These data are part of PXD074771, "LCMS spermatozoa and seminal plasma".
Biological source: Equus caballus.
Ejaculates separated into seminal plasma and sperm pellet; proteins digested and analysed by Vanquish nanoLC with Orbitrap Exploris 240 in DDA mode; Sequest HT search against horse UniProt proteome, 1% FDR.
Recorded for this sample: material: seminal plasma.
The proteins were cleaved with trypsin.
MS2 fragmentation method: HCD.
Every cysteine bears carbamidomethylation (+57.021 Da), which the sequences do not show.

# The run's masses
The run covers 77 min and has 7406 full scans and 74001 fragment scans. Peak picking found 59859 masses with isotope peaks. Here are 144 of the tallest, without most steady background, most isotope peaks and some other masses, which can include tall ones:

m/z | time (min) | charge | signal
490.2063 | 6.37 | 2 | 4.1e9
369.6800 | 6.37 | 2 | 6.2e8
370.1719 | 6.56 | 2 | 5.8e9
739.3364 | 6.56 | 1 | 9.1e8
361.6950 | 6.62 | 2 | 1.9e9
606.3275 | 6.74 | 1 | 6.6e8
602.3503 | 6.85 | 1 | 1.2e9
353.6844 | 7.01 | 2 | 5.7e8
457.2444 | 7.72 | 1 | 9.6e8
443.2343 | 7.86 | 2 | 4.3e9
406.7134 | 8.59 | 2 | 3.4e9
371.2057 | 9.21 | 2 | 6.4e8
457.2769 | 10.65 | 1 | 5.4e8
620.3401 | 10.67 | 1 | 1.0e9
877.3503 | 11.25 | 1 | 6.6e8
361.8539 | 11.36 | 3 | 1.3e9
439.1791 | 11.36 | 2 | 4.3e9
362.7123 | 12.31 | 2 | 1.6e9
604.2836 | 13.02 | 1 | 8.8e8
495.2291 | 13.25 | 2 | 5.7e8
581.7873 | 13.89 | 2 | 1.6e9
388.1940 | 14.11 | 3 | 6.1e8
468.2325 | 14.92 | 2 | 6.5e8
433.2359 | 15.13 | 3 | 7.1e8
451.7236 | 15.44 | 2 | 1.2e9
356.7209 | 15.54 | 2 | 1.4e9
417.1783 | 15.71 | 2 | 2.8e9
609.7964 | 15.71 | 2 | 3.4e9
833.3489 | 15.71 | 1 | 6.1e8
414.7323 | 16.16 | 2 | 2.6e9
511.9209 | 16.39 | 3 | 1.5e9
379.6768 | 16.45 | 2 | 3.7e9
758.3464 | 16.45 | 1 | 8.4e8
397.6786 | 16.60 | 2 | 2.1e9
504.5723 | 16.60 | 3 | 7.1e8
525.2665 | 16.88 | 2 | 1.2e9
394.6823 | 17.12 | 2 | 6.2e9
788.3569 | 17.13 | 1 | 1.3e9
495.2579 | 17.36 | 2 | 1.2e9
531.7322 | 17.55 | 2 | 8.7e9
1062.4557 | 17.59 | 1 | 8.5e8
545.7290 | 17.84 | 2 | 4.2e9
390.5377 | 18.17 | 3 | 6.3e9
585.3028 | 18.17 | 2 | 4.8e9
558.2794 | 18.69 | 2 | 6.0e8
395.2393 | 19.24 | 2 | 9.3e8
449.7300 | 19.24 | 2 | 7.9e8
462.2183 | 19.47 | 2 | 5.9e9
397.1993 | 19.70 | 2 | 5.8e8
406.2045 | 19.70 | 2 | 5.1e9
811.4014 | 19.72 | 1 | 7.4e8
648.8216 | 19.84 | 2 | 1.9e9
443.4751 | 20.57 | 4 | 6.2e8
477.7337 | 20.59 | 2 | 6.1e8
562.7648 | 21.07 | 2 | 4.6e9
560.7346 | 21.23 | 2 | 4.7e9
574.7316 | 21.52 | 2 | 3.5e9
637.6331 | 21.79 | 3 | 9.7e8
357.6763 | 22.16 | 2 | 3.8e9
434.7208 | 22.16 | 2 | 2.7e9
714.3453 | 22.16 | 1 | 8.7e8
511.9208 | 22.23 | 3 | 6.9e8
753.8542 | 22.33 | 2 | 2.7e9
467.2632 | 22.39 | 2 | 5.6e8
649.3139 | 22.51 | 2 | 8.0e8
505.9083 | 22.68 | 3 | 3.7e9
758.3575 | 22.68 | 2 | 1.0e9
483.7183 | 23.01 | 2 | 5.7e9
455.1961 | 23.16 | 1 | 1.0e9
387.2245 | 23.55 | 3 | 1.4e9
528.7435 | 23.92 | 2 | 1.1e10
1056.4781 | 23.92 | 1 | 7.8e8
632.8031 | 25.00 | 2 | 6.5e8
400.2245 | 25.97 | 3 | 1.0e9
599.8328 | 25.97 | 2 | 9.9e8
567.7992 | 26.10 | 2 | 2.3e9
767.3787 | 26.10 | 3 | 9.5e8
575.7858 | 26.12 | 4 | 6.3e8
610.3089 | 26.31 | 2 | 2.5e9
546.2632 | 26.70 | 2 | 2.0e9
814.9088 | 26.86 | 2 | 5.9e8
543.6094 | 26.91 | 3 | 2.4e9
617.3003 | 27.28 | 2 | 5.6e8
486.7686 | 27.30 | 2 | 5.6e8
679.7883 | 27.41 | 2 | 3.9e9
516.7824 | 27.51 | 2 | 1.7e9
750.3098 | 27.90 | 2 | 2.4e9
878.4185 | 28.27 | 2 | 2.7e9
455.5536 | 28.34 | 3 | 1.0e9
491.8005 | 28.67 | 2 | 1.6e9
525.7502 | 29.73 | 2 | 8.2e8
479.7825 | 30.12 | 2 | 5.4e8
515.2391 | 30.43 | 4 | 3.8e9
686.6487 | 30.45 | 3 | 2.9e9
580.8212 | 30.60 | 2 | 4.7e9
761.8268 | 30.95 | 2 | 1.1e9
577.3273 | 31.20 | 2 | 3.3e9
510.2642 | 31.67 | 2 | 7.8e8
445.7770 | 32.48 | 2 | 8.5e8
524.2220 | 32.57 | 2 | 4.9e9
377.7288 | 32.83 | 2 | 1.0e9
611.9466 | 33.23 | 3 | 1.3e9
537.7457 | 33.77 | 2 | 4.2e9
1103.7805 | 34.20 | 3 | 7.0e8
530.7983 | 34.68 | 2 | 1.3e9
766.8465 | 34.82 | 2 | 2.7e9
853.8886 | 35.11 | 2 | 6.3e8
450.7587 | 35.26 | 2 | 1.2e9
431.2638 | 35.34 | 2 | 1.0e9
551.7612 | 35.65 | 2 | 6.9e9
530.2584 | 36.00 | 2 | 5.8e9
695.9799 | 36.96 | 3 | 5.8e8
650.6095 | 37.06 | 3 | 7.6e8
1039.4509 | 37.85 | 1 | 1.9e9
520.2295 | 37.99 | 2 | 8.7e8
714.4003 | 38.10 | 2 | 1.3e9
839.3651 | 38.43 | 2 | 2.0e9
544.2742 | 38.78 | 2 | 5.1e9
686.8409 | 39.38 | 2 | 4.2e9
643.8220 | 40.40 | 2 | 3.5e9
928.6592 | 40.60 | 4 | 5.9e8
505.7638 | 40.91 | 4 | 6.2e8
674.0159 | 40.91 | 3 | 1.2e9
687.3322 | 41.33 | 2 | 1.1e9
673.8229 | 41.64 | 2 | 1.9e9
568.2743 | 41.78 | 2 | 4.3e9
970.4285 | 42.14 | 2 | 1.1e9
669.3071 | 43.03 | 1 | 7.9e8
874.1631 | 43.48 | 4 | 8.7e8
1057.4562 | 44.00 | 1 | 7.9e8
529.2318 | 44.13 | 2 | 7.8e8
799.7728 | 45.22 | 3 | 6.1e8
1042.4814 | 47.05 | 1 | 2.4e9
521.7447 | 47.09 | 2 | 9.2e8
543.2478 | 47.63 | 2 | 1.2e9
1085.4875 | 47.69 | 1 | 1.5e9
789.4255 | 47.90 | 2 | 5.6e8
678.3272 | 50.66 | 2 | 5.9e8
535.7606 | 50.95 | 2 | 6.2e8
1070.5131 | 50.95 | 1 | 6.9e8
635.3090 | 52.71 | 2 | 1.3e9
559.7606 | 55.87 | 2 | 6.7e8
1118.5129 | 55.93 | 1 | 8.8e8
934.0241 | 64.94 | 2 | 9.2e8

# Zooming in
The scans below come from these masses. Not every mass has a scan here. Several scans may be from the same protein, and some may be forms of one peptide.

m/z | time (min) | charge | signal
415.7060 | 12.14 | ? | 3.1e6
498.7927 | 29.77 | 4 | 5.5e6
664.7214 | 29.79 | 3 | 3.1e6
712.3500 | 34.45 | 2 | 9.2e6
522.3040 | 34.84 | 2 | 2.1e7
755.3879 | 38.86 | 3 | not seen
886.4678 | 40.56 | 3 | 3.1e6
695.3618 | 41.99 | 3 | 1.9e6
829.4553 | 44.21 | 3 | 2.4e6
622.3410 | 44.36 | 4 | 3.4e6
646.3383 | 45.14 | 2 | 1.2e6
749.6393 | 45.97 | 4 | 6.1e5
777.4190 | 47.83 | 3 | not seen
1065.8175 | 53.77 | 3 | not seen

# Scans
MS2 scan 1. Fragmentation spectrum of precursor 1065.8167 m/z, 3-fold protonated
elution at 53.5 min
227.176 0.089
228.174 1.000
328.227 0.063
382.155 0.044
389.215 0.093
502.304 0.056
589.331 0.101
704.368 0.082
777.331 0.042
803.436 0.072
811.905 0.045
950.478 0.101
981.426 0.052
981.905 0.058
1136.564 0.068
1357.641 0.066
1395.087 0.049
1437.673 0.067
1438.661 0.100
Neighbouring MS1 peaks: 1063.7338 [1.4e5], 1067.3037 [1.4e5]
Peak annotations:
389.22 → y3 +NQK
502.30 → y4 +L
589.33 → y5 +S
704.37 → y6 +D
803.44 → y7 +V
950.48 → y8 +F
1136.56 → y9 +W
1437.67 → y12 +GDE
227.18 → b2 +IL
Peptide call: ILLYNGDVDMACNFMGDEWFVDSLNQK selected as M+1
Posterior probability: 90%
Protein: Carboxypeptidase (CTSA, F6QJ78)

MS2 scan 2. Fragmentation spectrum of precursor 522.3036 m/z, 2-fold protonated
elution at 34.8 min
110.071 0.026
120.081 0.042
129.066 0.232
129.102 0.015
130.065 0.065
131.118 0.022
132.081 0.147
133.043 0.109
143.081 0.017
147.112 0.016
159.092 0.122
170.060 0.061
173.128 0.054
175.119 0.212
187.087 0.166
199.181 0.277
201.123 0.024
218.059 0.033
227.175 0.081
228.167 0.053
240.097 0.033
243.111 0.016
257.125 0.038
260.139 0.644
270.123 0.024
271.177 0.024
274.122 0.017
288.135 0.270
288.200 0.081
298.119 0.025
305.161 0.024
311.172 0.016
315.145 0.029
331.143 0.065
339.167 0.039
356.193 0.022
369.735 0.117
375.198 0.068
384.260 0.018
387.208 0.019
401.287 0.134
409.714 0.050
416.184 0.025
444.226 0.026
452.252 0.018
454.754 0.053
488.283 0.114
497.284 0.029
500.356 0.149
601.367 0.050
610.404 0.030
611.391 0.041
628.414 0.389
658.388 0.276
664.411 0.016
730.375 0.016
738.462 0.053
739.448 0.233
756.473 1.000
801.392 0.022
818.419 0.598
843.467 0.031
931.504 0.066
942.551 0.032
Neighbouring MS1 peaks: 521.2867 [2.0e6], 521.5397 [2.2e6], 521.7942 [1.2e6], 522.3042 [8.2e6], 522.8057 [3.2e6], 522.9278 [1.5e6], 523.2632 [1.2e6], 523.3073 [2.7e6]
Peak annotations:
175.12 → y1 +R
288.20 → y2 +L
401.29 → y3 +L
500.36 → y4 +V
628.41 → y5 +Q
756.47 → y6 +Q
942.55 → y7 +W
288.14 → b2 +TW
271.18 → y2-NH3
384.26 → y3-NH3
611.39 → y5-NH3
739.45 → y6-NH3
270.12 → b2-H2O
260.14 → a2
199.18 → LL-CO internal
227.18 → LL internal
257.13 → QQ internal
315.15 → WQ internal
356.19 → QQV internal
159.09 → imm W
Peptide call: TWQQVLLR
Posterior probability: 99%
Protein: Carboxypeptidase (CTSA, F6QJ78)

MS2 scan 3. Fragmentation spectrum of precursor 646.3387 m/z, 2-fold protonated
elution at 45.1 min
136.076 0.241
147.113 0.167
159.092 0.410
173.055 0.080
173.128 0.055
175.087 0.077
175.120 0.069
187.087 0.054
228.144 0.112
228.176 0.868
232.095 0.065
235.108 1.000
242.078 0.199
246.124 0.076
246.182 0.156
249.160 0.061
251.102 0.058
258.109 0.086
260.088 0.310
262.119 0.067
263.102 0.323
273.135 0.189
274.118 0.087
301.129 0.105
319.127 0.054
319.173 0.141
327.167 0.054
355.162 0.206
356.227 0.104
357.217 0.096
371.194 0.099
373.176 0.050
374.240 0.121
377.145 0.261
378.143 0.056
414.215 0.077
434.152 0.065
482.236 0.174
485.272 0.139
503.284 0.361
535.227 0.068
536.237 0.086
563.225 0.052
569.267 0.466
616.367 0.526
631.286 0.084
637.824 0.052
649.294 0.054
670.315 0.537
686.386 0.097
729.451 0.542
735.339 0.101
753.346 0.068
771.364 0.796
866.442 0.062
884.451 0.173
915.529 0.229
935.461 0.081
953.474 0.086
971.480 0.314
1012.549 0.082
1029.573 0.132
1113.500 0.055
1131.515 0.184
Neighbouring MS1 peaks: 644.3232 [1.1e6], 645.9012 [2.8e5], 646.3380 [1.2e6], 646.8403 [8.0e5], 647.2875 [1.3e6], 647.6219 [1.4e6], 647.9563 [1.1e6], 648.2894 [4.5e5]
Peak annotations:
147.11 → y1 +K
246.18 → y2 +V
374.24 → y3 +Q
503.28 → y4 +E
616.37 → y5 +I
729.45 → y6 +L
915.53 → y7 +W
1029.57 → y8 +N
263.10 → b2 +DF
377.15 → b3 +N
563.23 → b4 +W
357.22 → y3-NH3
485.27 → y4-H2O
356.23 → y6-H2O 2+
1012.55 → y8-NH3
235.11 → a2
535.23 → a4
637.82 → parent-NH3 2+
371.19 → IEQ internal
414.22 → NWL internal
159.09 → imm W
Peptide call: DFNWLIEQVK
Posterior probability: 99%
Protein: Sugar phosphate phosphatase (ARMT1, F6UY34)
Probably co-isolated: DGSLYSWCSLTTSYSGR [z=3] - b2 173.06, y1 175.12, b3 260.09, y3 319.17, y4 482.24, b5 536.24, y5 569.27, y6 670.32, y7 771.36, y8 884.45, y9 971.48, y10 1131.52

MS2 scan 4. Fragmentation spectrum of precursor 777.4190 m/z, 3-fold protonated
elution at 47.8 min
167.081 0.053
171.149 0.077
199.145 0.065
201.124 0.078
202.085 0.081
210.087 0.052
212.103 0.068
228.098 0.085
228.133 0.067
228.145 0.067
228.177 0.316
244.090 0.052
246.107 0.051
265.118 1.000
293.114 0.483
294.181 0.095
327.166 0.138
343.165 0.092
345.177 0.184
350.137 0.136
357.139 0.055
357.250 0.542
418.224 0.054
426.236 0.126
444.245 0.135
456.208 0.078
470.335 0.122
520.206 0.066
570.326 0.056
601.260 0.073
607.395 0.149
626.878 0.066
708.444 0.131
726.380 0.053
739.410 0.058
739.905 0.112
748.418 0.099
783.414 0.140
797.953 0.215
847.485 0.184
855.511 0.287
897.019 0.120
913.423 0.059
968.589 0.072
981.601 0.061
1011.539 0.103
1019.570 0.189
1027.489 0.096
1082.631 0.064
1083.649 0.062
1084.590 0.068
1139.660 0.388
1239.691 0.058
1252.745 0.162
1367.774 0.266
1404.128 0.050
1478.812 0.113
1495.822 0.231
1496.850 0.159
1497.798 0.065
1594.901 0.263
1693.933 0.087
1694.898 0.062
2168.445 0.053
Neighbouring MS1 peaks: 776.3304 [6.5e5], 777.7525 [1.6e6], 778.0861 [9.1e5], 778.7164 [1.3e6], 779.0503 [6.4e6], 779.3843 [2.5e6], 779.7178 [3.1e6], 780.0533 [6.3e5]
Peak annotations:
357.25 → y3 +PLK
470.34 → y4 +L
607.40 → y5 +H
708.44 → y6 +T
855.51 → y7 +F
968.59 → y8 +I
1082.63 → y9 +N
1139.66 → y10 +G
570.33 → y10 2+
1252.75 → y11 +L
626.88 → y11 2+
1367.77 → y12 +D
1495.82 → y13 +Q
748.42 → y13 2+
1594.90 → y14 +V
797.95 → y14 2+
847.49 → y15 2+ +V
897.02 → y16 2+ +V
1019.57 → y19 2+ +GST
293.11 → b2 +YE
350.14 → b3 +G
1478.81 → y13-NH3
739.41 → y13-H2O 2+
739.91 → y13-NH3 2+
520.21 → b5-H2O
265.12 → a2
171.15 → VV-CO internal
199.15 → VV internal
201.12 → TV internal
228.10 → GST-H2O internal
228.13 → VQ internal
246.11 → GST internal
343.17 → VQD internal
345.18 → GSTV internal
Peptide call: YEGSTVVVQDLGNIFTHLPLK
Posterior probability: 99%
Protein: Carboxypeptidase (CTSA, F6QJ78)

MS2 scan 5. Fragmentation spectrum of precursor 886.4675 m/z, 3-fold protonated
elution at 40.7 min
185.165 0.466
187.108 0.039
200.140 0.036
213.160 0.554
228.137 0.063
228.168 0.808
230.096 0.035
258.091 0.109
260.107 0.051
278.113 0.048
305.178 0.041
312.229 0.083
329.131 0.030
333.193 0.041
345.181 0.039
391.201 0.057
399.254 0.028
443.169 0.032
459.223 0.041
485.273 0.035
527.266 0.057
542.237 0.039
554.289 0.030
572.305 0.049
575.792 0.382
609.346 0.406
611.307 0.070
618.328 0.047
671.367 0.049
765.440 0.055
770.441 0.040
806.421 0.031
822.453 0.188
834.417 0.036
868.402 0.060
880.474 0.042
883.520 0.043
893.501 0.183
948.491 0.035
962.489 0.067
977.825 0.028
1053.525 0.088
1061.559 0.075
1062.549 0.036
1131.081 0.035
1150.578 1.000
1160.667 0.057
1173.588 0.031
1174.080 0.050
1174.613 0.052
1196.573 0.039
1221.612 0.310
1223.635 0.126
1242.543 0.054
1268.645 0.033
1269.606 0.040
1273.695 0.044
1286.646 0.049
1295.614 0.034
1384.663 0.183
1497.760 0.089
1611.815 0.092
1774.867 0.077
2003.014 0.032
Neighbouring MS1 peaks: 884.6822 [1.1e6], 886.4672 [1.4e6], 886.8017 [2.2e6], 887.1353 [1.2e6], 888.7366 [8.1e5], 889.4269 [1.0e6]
Peak annotations:
609.35 → y5
305.18 → y5 2+
765.44 → y7 +GV
822.45 → y8 +G
893.50 → y9 +A
1053.53 → y10 +C
527.27 → y10 2+
1150.58 → y11 +P
575.79 → y11 2+
1221.61 → y12 +A
611.31 → y12 2+
1384.66 → y13 +Y
1497.76 → y14 +L
1611.82 → y15 +N
806.42 → y15 2+
1774.87 → y16 +Y
1173.59 → y22 2+
213.16 → b2 +IV
312.23 → b3 +V
399.25 → b4 +S
770.44 → b8
883.52 → b9 +I
1273.70 → b12 +YNL
185.17 → a2
880.47 → parent-H2O 3+
187.11 → VS internal
230.10 → PC-CO internal
258.09 → PC internal
278.11 → YN internal
443.17 → PCAGG internal
542.24 → PCAGGV internal
1174.08 → y22 2+ 13C
Peptide call: IVVSSGLNIYNLYAPCAGGVPSHLR
Posterior probability: 99%
Protein: Carboxypeptidase (CTSA, F6QJ78)

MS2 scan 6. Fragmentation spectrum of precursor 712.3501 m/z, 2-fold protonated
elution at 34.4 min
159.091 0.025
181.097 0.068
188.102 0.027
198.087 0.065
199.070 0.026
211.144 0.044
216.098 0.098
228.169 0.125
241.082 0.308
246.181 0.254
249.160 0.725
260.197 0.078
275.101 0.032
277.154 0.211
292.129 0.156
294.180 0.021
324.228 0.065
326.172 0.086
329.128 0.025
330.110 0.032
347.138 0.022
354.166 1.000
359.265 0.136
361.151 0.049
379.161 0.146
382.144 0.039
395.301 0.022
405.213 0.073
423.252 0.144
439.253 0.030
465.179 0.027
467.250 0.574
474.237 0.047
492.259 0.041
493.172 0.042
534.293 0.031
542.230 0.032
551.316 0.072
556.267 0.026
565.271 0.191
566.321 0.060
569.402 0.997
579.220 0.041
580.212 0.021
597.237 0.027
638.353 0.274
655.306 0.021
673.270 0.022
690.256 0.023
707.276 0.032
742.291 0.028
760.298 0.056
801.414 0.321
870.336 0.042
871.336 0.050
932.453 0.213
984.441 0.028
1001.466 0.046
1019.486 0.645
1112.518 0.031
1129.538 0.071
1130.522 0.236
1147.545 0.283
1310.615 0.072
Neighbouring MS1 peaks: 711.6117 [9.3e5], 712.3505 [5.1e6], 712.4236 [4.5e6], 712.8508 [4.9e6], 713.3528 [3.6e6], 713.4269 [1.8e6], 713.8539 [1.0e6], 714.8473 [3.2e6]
Peak annotations:
260.20 → y2 +LK
551.32 → y4 +QY
638.35 → y5 +S
801.41 → y6 +Y
932.45 → y7 +M
1019.49 → y8 +S
1147.55 → y9 +Q
1310.62 → y10 +Y
277.15 → b2 +LY
405.21 → b3 +Q
534.29 → y4-NH3
1129.54 → y9-H2O
1130.52 → y9-NH3
565.27 → y9-H2O 2+
474.24 → b4-H2O
249.16 → a2
188.10 → QS-CO internal
198.09 → QS-H2O internal
216.10 → QS internal
292.13 → YQ internal
329.13 → QSM-H2O internal
347.14 → QSM internal
361.15 → YQS-H2O internal
379.16 → YQS internal
382.14 → SMY internal
Peptide call: LYQSMYSQYLK
Posterior probability: 99%
Protein: Carboxypeptidase (CTSA, F6QJ78)

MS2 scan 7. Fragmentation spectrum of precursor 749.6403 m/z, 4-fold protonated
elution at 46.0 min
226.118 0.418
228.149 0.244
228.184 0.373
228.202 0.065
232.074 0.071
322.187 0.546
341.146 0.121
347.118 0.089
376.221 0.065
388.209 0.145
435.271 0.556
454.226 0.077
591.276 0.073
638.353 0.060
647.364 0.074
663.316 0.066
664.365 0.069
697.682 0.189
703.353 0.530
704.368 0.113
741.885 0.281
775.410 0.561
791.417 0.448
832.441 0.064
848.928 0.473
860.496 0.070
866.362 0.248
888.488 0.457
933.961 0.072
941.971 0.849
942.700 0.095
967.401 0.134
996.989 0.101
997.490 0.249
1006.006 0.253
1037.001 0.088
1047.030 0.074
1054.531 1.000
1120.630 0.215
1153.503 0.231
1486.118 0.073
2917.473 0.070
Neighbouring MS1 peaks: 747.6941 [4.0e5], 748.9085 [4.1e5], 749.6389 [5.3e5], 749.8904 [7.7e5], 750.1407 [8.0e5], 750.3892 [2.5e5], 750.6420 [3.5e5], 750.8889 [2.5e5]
Peak annotations:
741.89 → y11 2+
791.42 → y12 2+ +V
848.93 → y13 2+ +D
941.97 → y14 2+ +W
1006.01 → y15 2+ +Q
1054.53 → y16 2+ +P
703.35 → y16 3+
322.19 → b3 +ALH
435.27 → b4 +I
775.41 → b7 +PDQ
388.21 → b7 2+
888.49 → b8 +L
832.44 → y6-NH3
996.99 → y15-H2O 2+
997.49 → y15-NH3 2+
860.50 → a8
226.12 → PQ internal
341.15 → PDQ internal
Peptide call: ALHIPDQLPQWDVCNFLVNLQYRR
Posterior probability: 90%
Protein: Carboxypeptidase (CTSA, F6QJ78)

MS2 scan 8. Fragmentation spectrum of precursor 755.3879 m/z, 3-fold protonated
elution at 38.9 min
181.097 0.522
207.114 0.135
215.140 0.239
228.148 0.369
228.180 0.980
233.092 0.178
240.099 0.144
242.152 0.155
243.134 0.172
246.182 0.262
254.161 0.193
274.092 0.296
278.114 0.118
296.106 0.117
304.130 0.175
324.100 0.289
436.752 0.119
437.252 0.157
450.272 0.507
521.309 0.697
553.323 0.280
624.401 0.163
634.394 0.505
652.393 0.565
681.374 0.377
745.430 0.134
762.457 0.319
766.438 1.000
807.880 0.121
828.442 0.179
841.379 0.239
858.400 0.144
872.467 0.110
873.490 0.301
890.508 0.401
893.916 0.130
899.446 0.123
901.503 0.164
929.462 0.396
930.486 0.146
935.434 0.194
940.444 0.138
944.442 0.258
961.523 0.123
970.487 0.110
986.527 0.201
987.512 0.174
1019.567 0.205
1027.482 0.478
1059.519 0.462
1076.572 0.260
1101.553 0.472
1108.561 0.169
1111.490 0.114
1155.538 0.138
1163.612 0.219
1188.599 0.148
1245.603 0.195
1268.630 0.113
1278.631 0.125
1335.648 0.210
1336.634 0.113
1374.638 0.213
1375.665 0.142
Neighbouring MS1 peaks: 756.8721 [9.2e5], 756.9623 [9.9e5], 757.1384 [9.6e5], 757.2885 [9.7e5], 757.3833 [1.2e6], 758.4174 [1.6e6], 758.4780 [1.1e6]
Peak annotations:
246.18 → y2 +VK
450.27 → y4 +GF
521.31 → y5 +A
634.39 → y6 +I
762.46 → y7 +Q
890.51 → y8 +Q
1019.57 → y9 +E
1076.57 → y10 +G
1163.61 → y11 +S
1278.63 → y12 +D
1335.65 → y13 +G
254.16 → b2 +RP
553.32 → b4 +WL
652.39 → b5 +V
766.44 → b6 +N
986.53 → b8 +YG
1101.55 → b9 +D
1188.60 → b10 +S
1245.60 → b11 +G
1374.64 → b12 +E
1059.52 → b19 2+
745.43 → y7-NH3
873.49 → y8-NH3
437.25 → y8-NH3 2+
899.45 → b16-NH3 2+
624.40 → a5
242.15 → QI internal
278.11 → NY internal
Peptide call: RPWLVNYGDSGEQQIAGFVK
Posterior probability: 99%
Protein: Carboxypeptidase (CTSA, F6QJ78)

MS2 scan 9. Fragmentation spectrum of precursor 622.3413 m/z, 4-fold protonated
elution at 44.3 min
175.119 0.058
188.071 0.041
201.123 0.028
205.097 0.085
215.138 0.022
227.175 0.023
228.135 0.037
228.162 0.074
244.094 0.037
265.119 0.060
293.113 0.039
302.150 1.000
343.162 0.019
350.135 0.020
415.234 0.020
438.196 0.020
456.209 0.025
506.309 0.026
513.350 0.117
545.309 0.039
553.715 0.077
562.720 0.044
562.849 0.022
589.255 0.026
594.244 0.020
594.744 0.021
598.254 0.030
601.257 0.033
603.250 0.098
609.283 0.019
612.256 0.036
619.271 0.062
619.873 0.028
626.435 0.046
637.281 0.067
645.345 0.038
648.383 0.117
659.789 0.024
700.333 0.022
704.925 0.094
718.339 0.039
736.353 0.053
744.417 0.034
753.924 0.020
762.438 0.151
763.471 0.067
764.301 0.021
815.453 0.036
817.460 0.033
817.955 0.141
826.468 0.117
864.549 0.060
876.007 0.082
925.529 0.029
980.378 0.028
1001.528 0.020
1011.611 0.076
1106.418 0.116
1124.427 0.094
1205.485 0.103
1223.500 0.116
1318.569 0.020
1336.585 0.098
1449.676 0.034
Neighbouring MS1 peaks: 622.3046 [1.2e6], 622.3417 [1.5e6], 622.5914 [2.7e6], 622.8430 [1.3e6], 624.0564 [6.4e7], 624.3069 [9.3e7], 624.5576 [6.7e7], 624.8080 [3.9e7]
Relative to scan 4, the neutral mass is about 156.10 Da heavier. The peaks in common include scan 4's b2 and b3. Moved by the same mass, divided by the ion's charge: scan 4's y3 to 513.35 (y4 here), y4 to 626.44 (y5 here), y6 to 864.55 (y7 here), y7 to 1011.61 (y8 here), y10 2+ to 648.38 (y11 2+ here).
Peak annotations:
175.12 → y1 +R
513.35 → y4 +PLK
626.44 → y5 +L
864.55 → y7 +TH
1011.61 → y8 +F
506.31 → y8 2+
562.85 → y9 2+ +I
619.87 → y10 2+ +N
648.38 → y11 2+ +G
704.93 → y12 2+ +L
762.44 → y13 2+ +D
826.47 → y14 2+ +Q
876.01 → y15 2+ +V
925.53 → y16 2+ +V
293.11 → b2 +YE
350.14 → b3 +G
637.28 → b6 +STV
736.35 → b7 +V
753.92 → y13-NH3 2+
817.46 → y14-H2O 2+
817.96 → y14-NH3 2+
619.27 → b6-H2O
718.34 → b7-H2O
265.12 → a2
343.16 → VQD internal
Peptide call: YEGSTVVVQDLGNIFTHLPLKR
Posterior probability: 99%
Protein: Carboxypeptidase (CTSA, F6QJ78)

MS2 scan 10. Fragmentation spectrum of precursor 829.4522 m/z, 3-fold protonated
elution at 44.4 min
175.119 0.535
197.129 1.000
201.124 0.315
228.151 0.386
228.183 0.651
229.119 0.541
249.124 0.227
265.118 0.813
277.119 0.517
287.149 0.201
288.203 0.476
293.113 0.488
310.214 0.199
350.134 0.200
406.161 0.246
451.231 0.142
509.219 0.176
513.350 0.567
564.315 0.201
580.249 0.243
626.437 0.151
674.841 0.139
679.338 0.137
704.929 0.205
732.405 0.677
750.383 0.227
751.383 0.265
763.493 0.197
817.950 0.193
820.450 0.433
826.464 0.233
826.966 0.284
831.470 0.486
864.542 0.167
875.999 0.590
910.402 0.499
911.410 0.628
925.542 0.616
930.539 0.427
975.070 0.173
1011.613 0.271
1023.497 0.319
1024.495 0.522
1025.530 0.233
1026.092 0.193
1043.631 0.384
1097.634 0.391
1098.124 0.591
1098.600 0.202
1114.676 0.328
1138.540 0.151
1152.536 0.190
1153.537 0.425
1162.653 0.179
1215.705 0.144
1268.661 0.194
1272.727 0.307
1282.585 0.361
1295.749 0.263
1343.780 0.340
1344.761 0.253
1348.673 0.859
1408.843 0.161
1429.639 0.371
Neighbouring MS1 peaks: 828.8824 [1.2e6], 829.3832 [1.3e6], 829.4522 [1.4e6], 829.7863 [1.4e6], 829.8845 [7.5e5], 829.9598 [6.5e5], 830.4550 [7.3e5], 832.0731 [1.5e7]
Same neutral mass as scan 9, at another charge and at about the same time. Shared peaks include scan 9's y4, y5, y7, y8, y12 2+, y14 2+, y15 2+ and y16 2+.
Peak annotations:
175.12 → y1 +R
513.35 → y4 +PLK
626.44 → y5 +L
763.49 → y6 +H
864.54 → y7 +T
1011.61 → y8 +F
1295.75 → y11 +GNI
1408.84 → y12 +L
704.93 → y12 2+
826.46 → y14 2+ +QD
876.00 → y15 2+ +V
925.54 → y16 2+ +V
975.07 → y17 2+ +V
1097.63 → y20 2+ +GST
293.11 → b2 +YE
350.13 → b3 +G
817.95 → y14-NH3 2+
265.12 → a2
826.97 → y14 2+ 13C
Peptide call: YEGSTVVVQDLGNIFTHLPLKR
Posterior probability: 99%
Protein: Carboxypeptidase (CTSA, F6QJ78)
Probably co-isolated: VEFEELCADLFER [z=2] - b2 229.12, y3 451.23, y4 564.32, y5 679.34, y6 750.38, y8 1023.50, y9 1152.54

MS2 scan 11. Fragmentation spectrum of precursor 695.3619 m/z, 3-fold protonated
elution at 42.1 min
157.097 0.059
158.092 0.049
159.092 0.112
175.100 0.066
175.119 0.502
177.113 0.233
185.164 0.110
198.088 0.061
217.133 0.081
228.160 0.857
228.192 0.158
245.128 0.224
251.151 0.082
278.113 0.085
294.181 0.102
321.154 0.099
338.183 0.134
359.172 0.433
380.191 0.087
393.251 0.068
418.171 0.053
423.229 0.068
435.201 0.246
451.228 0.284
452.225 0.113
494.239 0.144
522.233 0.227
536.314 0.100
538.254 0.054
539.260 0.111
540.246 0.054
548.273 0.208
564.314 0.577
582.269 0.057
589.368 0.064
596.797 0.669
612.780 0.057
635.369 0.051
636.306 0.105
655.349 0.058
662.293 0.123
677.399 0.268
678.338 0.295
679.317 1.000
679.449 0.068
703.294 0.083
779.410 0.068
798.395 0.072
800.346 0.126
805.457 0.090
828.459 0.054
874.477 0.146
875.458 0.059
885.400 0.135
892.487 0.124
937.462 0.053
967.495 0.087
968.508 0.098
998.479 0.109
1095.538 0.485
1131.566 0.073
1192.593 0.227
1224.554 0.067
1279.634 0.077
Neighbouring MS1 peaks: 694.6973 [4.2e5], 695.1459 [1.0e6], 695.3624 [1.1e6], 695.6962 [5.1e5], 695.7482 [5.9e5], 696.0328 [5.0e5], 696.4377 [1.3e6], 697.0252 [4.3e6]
Peak annotations:
294.18 → y2 +FK
393.25 → y3 +V
655.35 → y5 +FD
885.40 → y7 +DD
998.48 → y8 +I
1095.54 → y9 +P
548.27 → y9 2+
1192.59 → y10 +P
596.80 → y10 2+
1279.63 → y11 +S
251.15 → b2 +LH
380.19 → b3 +E
451.23 → b4 +A
564.31 → b5 +I
677.40 → b6 +I
805.46 → b7 +Q
892.49 → b8 +S
539.26 → y9-H2O 2+
874.48 → b8-H2O
875.46 → b8-NH3
538.25 → PPIDD internal
703.29 → PIDDFD internal
Peptide call: LHEAIIQSPPIDDFDVFK
Posterior probability: 99%
Protein: Sugar phosphate phosphatase (ARMT1, F6UY34)

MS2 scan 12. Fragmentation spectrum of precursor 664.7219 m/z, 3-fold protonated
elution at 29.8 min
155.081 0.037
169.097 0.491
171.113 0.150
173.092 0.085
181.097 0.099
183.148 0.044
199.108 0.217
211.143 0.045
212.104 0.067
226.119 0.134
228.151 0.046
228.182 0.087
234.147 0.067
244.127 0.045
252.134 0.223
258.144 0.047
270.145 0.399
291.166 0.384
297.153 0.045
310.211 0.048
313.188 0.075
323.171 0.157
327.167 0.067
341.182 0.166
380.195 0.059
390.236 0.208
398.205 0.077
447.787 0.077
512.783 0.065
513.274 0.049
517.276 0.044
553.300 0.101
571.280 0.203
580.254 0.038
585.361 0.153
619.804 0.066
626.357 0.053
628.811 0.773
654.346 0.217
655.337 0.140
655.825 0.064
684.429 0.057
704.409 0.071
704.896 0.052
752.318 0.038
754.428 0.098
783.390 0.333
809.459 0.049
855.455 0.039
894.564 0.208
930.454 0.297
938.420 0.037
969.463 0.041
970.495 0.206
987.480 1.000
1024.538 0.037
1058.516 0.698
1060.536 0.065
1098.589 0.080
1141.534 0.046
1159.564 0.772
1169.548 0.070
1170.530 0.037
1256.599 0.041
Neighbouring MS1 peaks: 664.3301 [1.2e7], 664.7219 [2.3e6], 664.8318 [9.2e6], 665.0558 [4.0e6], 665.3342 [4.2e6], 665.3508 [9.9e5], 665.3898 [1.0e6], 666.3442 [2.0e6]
Peak annotations:
585.36 → y5
684.43 → y6 +V
894.56 → y8 +PI
447.79 → y8 2+
513.27 → b4
626.36 → b5 +L
754.43 → b6 +Q
855.46 → b7 +T
970.50 → b8 +D
1098.59 → b9 +K
704.41 → b12 2+ +PIV
809.46 → b14 2+ +PL
258.14 → y2-H2O
Peptide call: LRNELQTDKPIVPLVEK
Posterior probability: 90%
Protein: Sugar phosphate phosphatase (ARMT1, F6UY34)

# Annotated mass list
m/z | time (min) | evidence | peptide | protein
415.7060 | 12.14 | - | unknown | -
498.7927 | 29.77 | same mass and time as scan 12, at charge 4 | LRNELQTDKPIVPLVEK | ARMT1
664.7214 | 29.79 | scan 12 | LRNELQTDKPIVPLVEK | ARMT1
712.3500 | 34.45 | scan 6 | LYQSMYSQYLK | CTSA
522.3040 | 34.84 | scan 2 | TWQQVLLR | CTSA
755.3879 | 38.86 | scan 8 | RPWLVNYGDSGEQQIAGFVK | CTSA
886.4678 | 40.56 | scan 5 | IVVSSGLNIYNLYAPCAGGVPSHLR | CTSA
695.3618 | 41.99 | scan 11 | LHEAIIQSPPIDDFDVFK | ARMT1
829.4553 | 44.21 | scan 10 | YEGSTVVVQDLGNIFTHLPLKR | CTSA
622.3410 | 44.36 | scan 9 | YEGSTVVVQDLGNIFTHLPLKR | CTSA
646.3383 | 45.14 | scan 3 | DFNWLIEQVK | ARMT1
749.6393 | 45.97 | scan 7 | ALHIPDQLPQWDVCNFLVNLQYRR | CTSA
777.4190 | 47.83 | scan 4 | YEGSTVVVQDLGNIFTHLPLK | CTSA
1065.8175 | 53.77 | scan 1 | ILLYNGDVDMACNFMGDEWFVDSLNQK selected as M+1 | CTSA

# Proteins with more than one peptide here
- Scans 1, 2, 4, 5, 6, 7, 8, 9 and 10: 8 peptides of Carboxypeptidase (CTSA, F6QJ78). These scans cover residues 321-375, 404-438, 447-473 and 479-498 of its 536 residues.
- Scans 3, 11 and 12: 3 peptides of Sugar phosphate phosphatase (ARMT1, F6UY34). These scans cover residues 138-154, 197-214 and 369-378 of its 514 residues.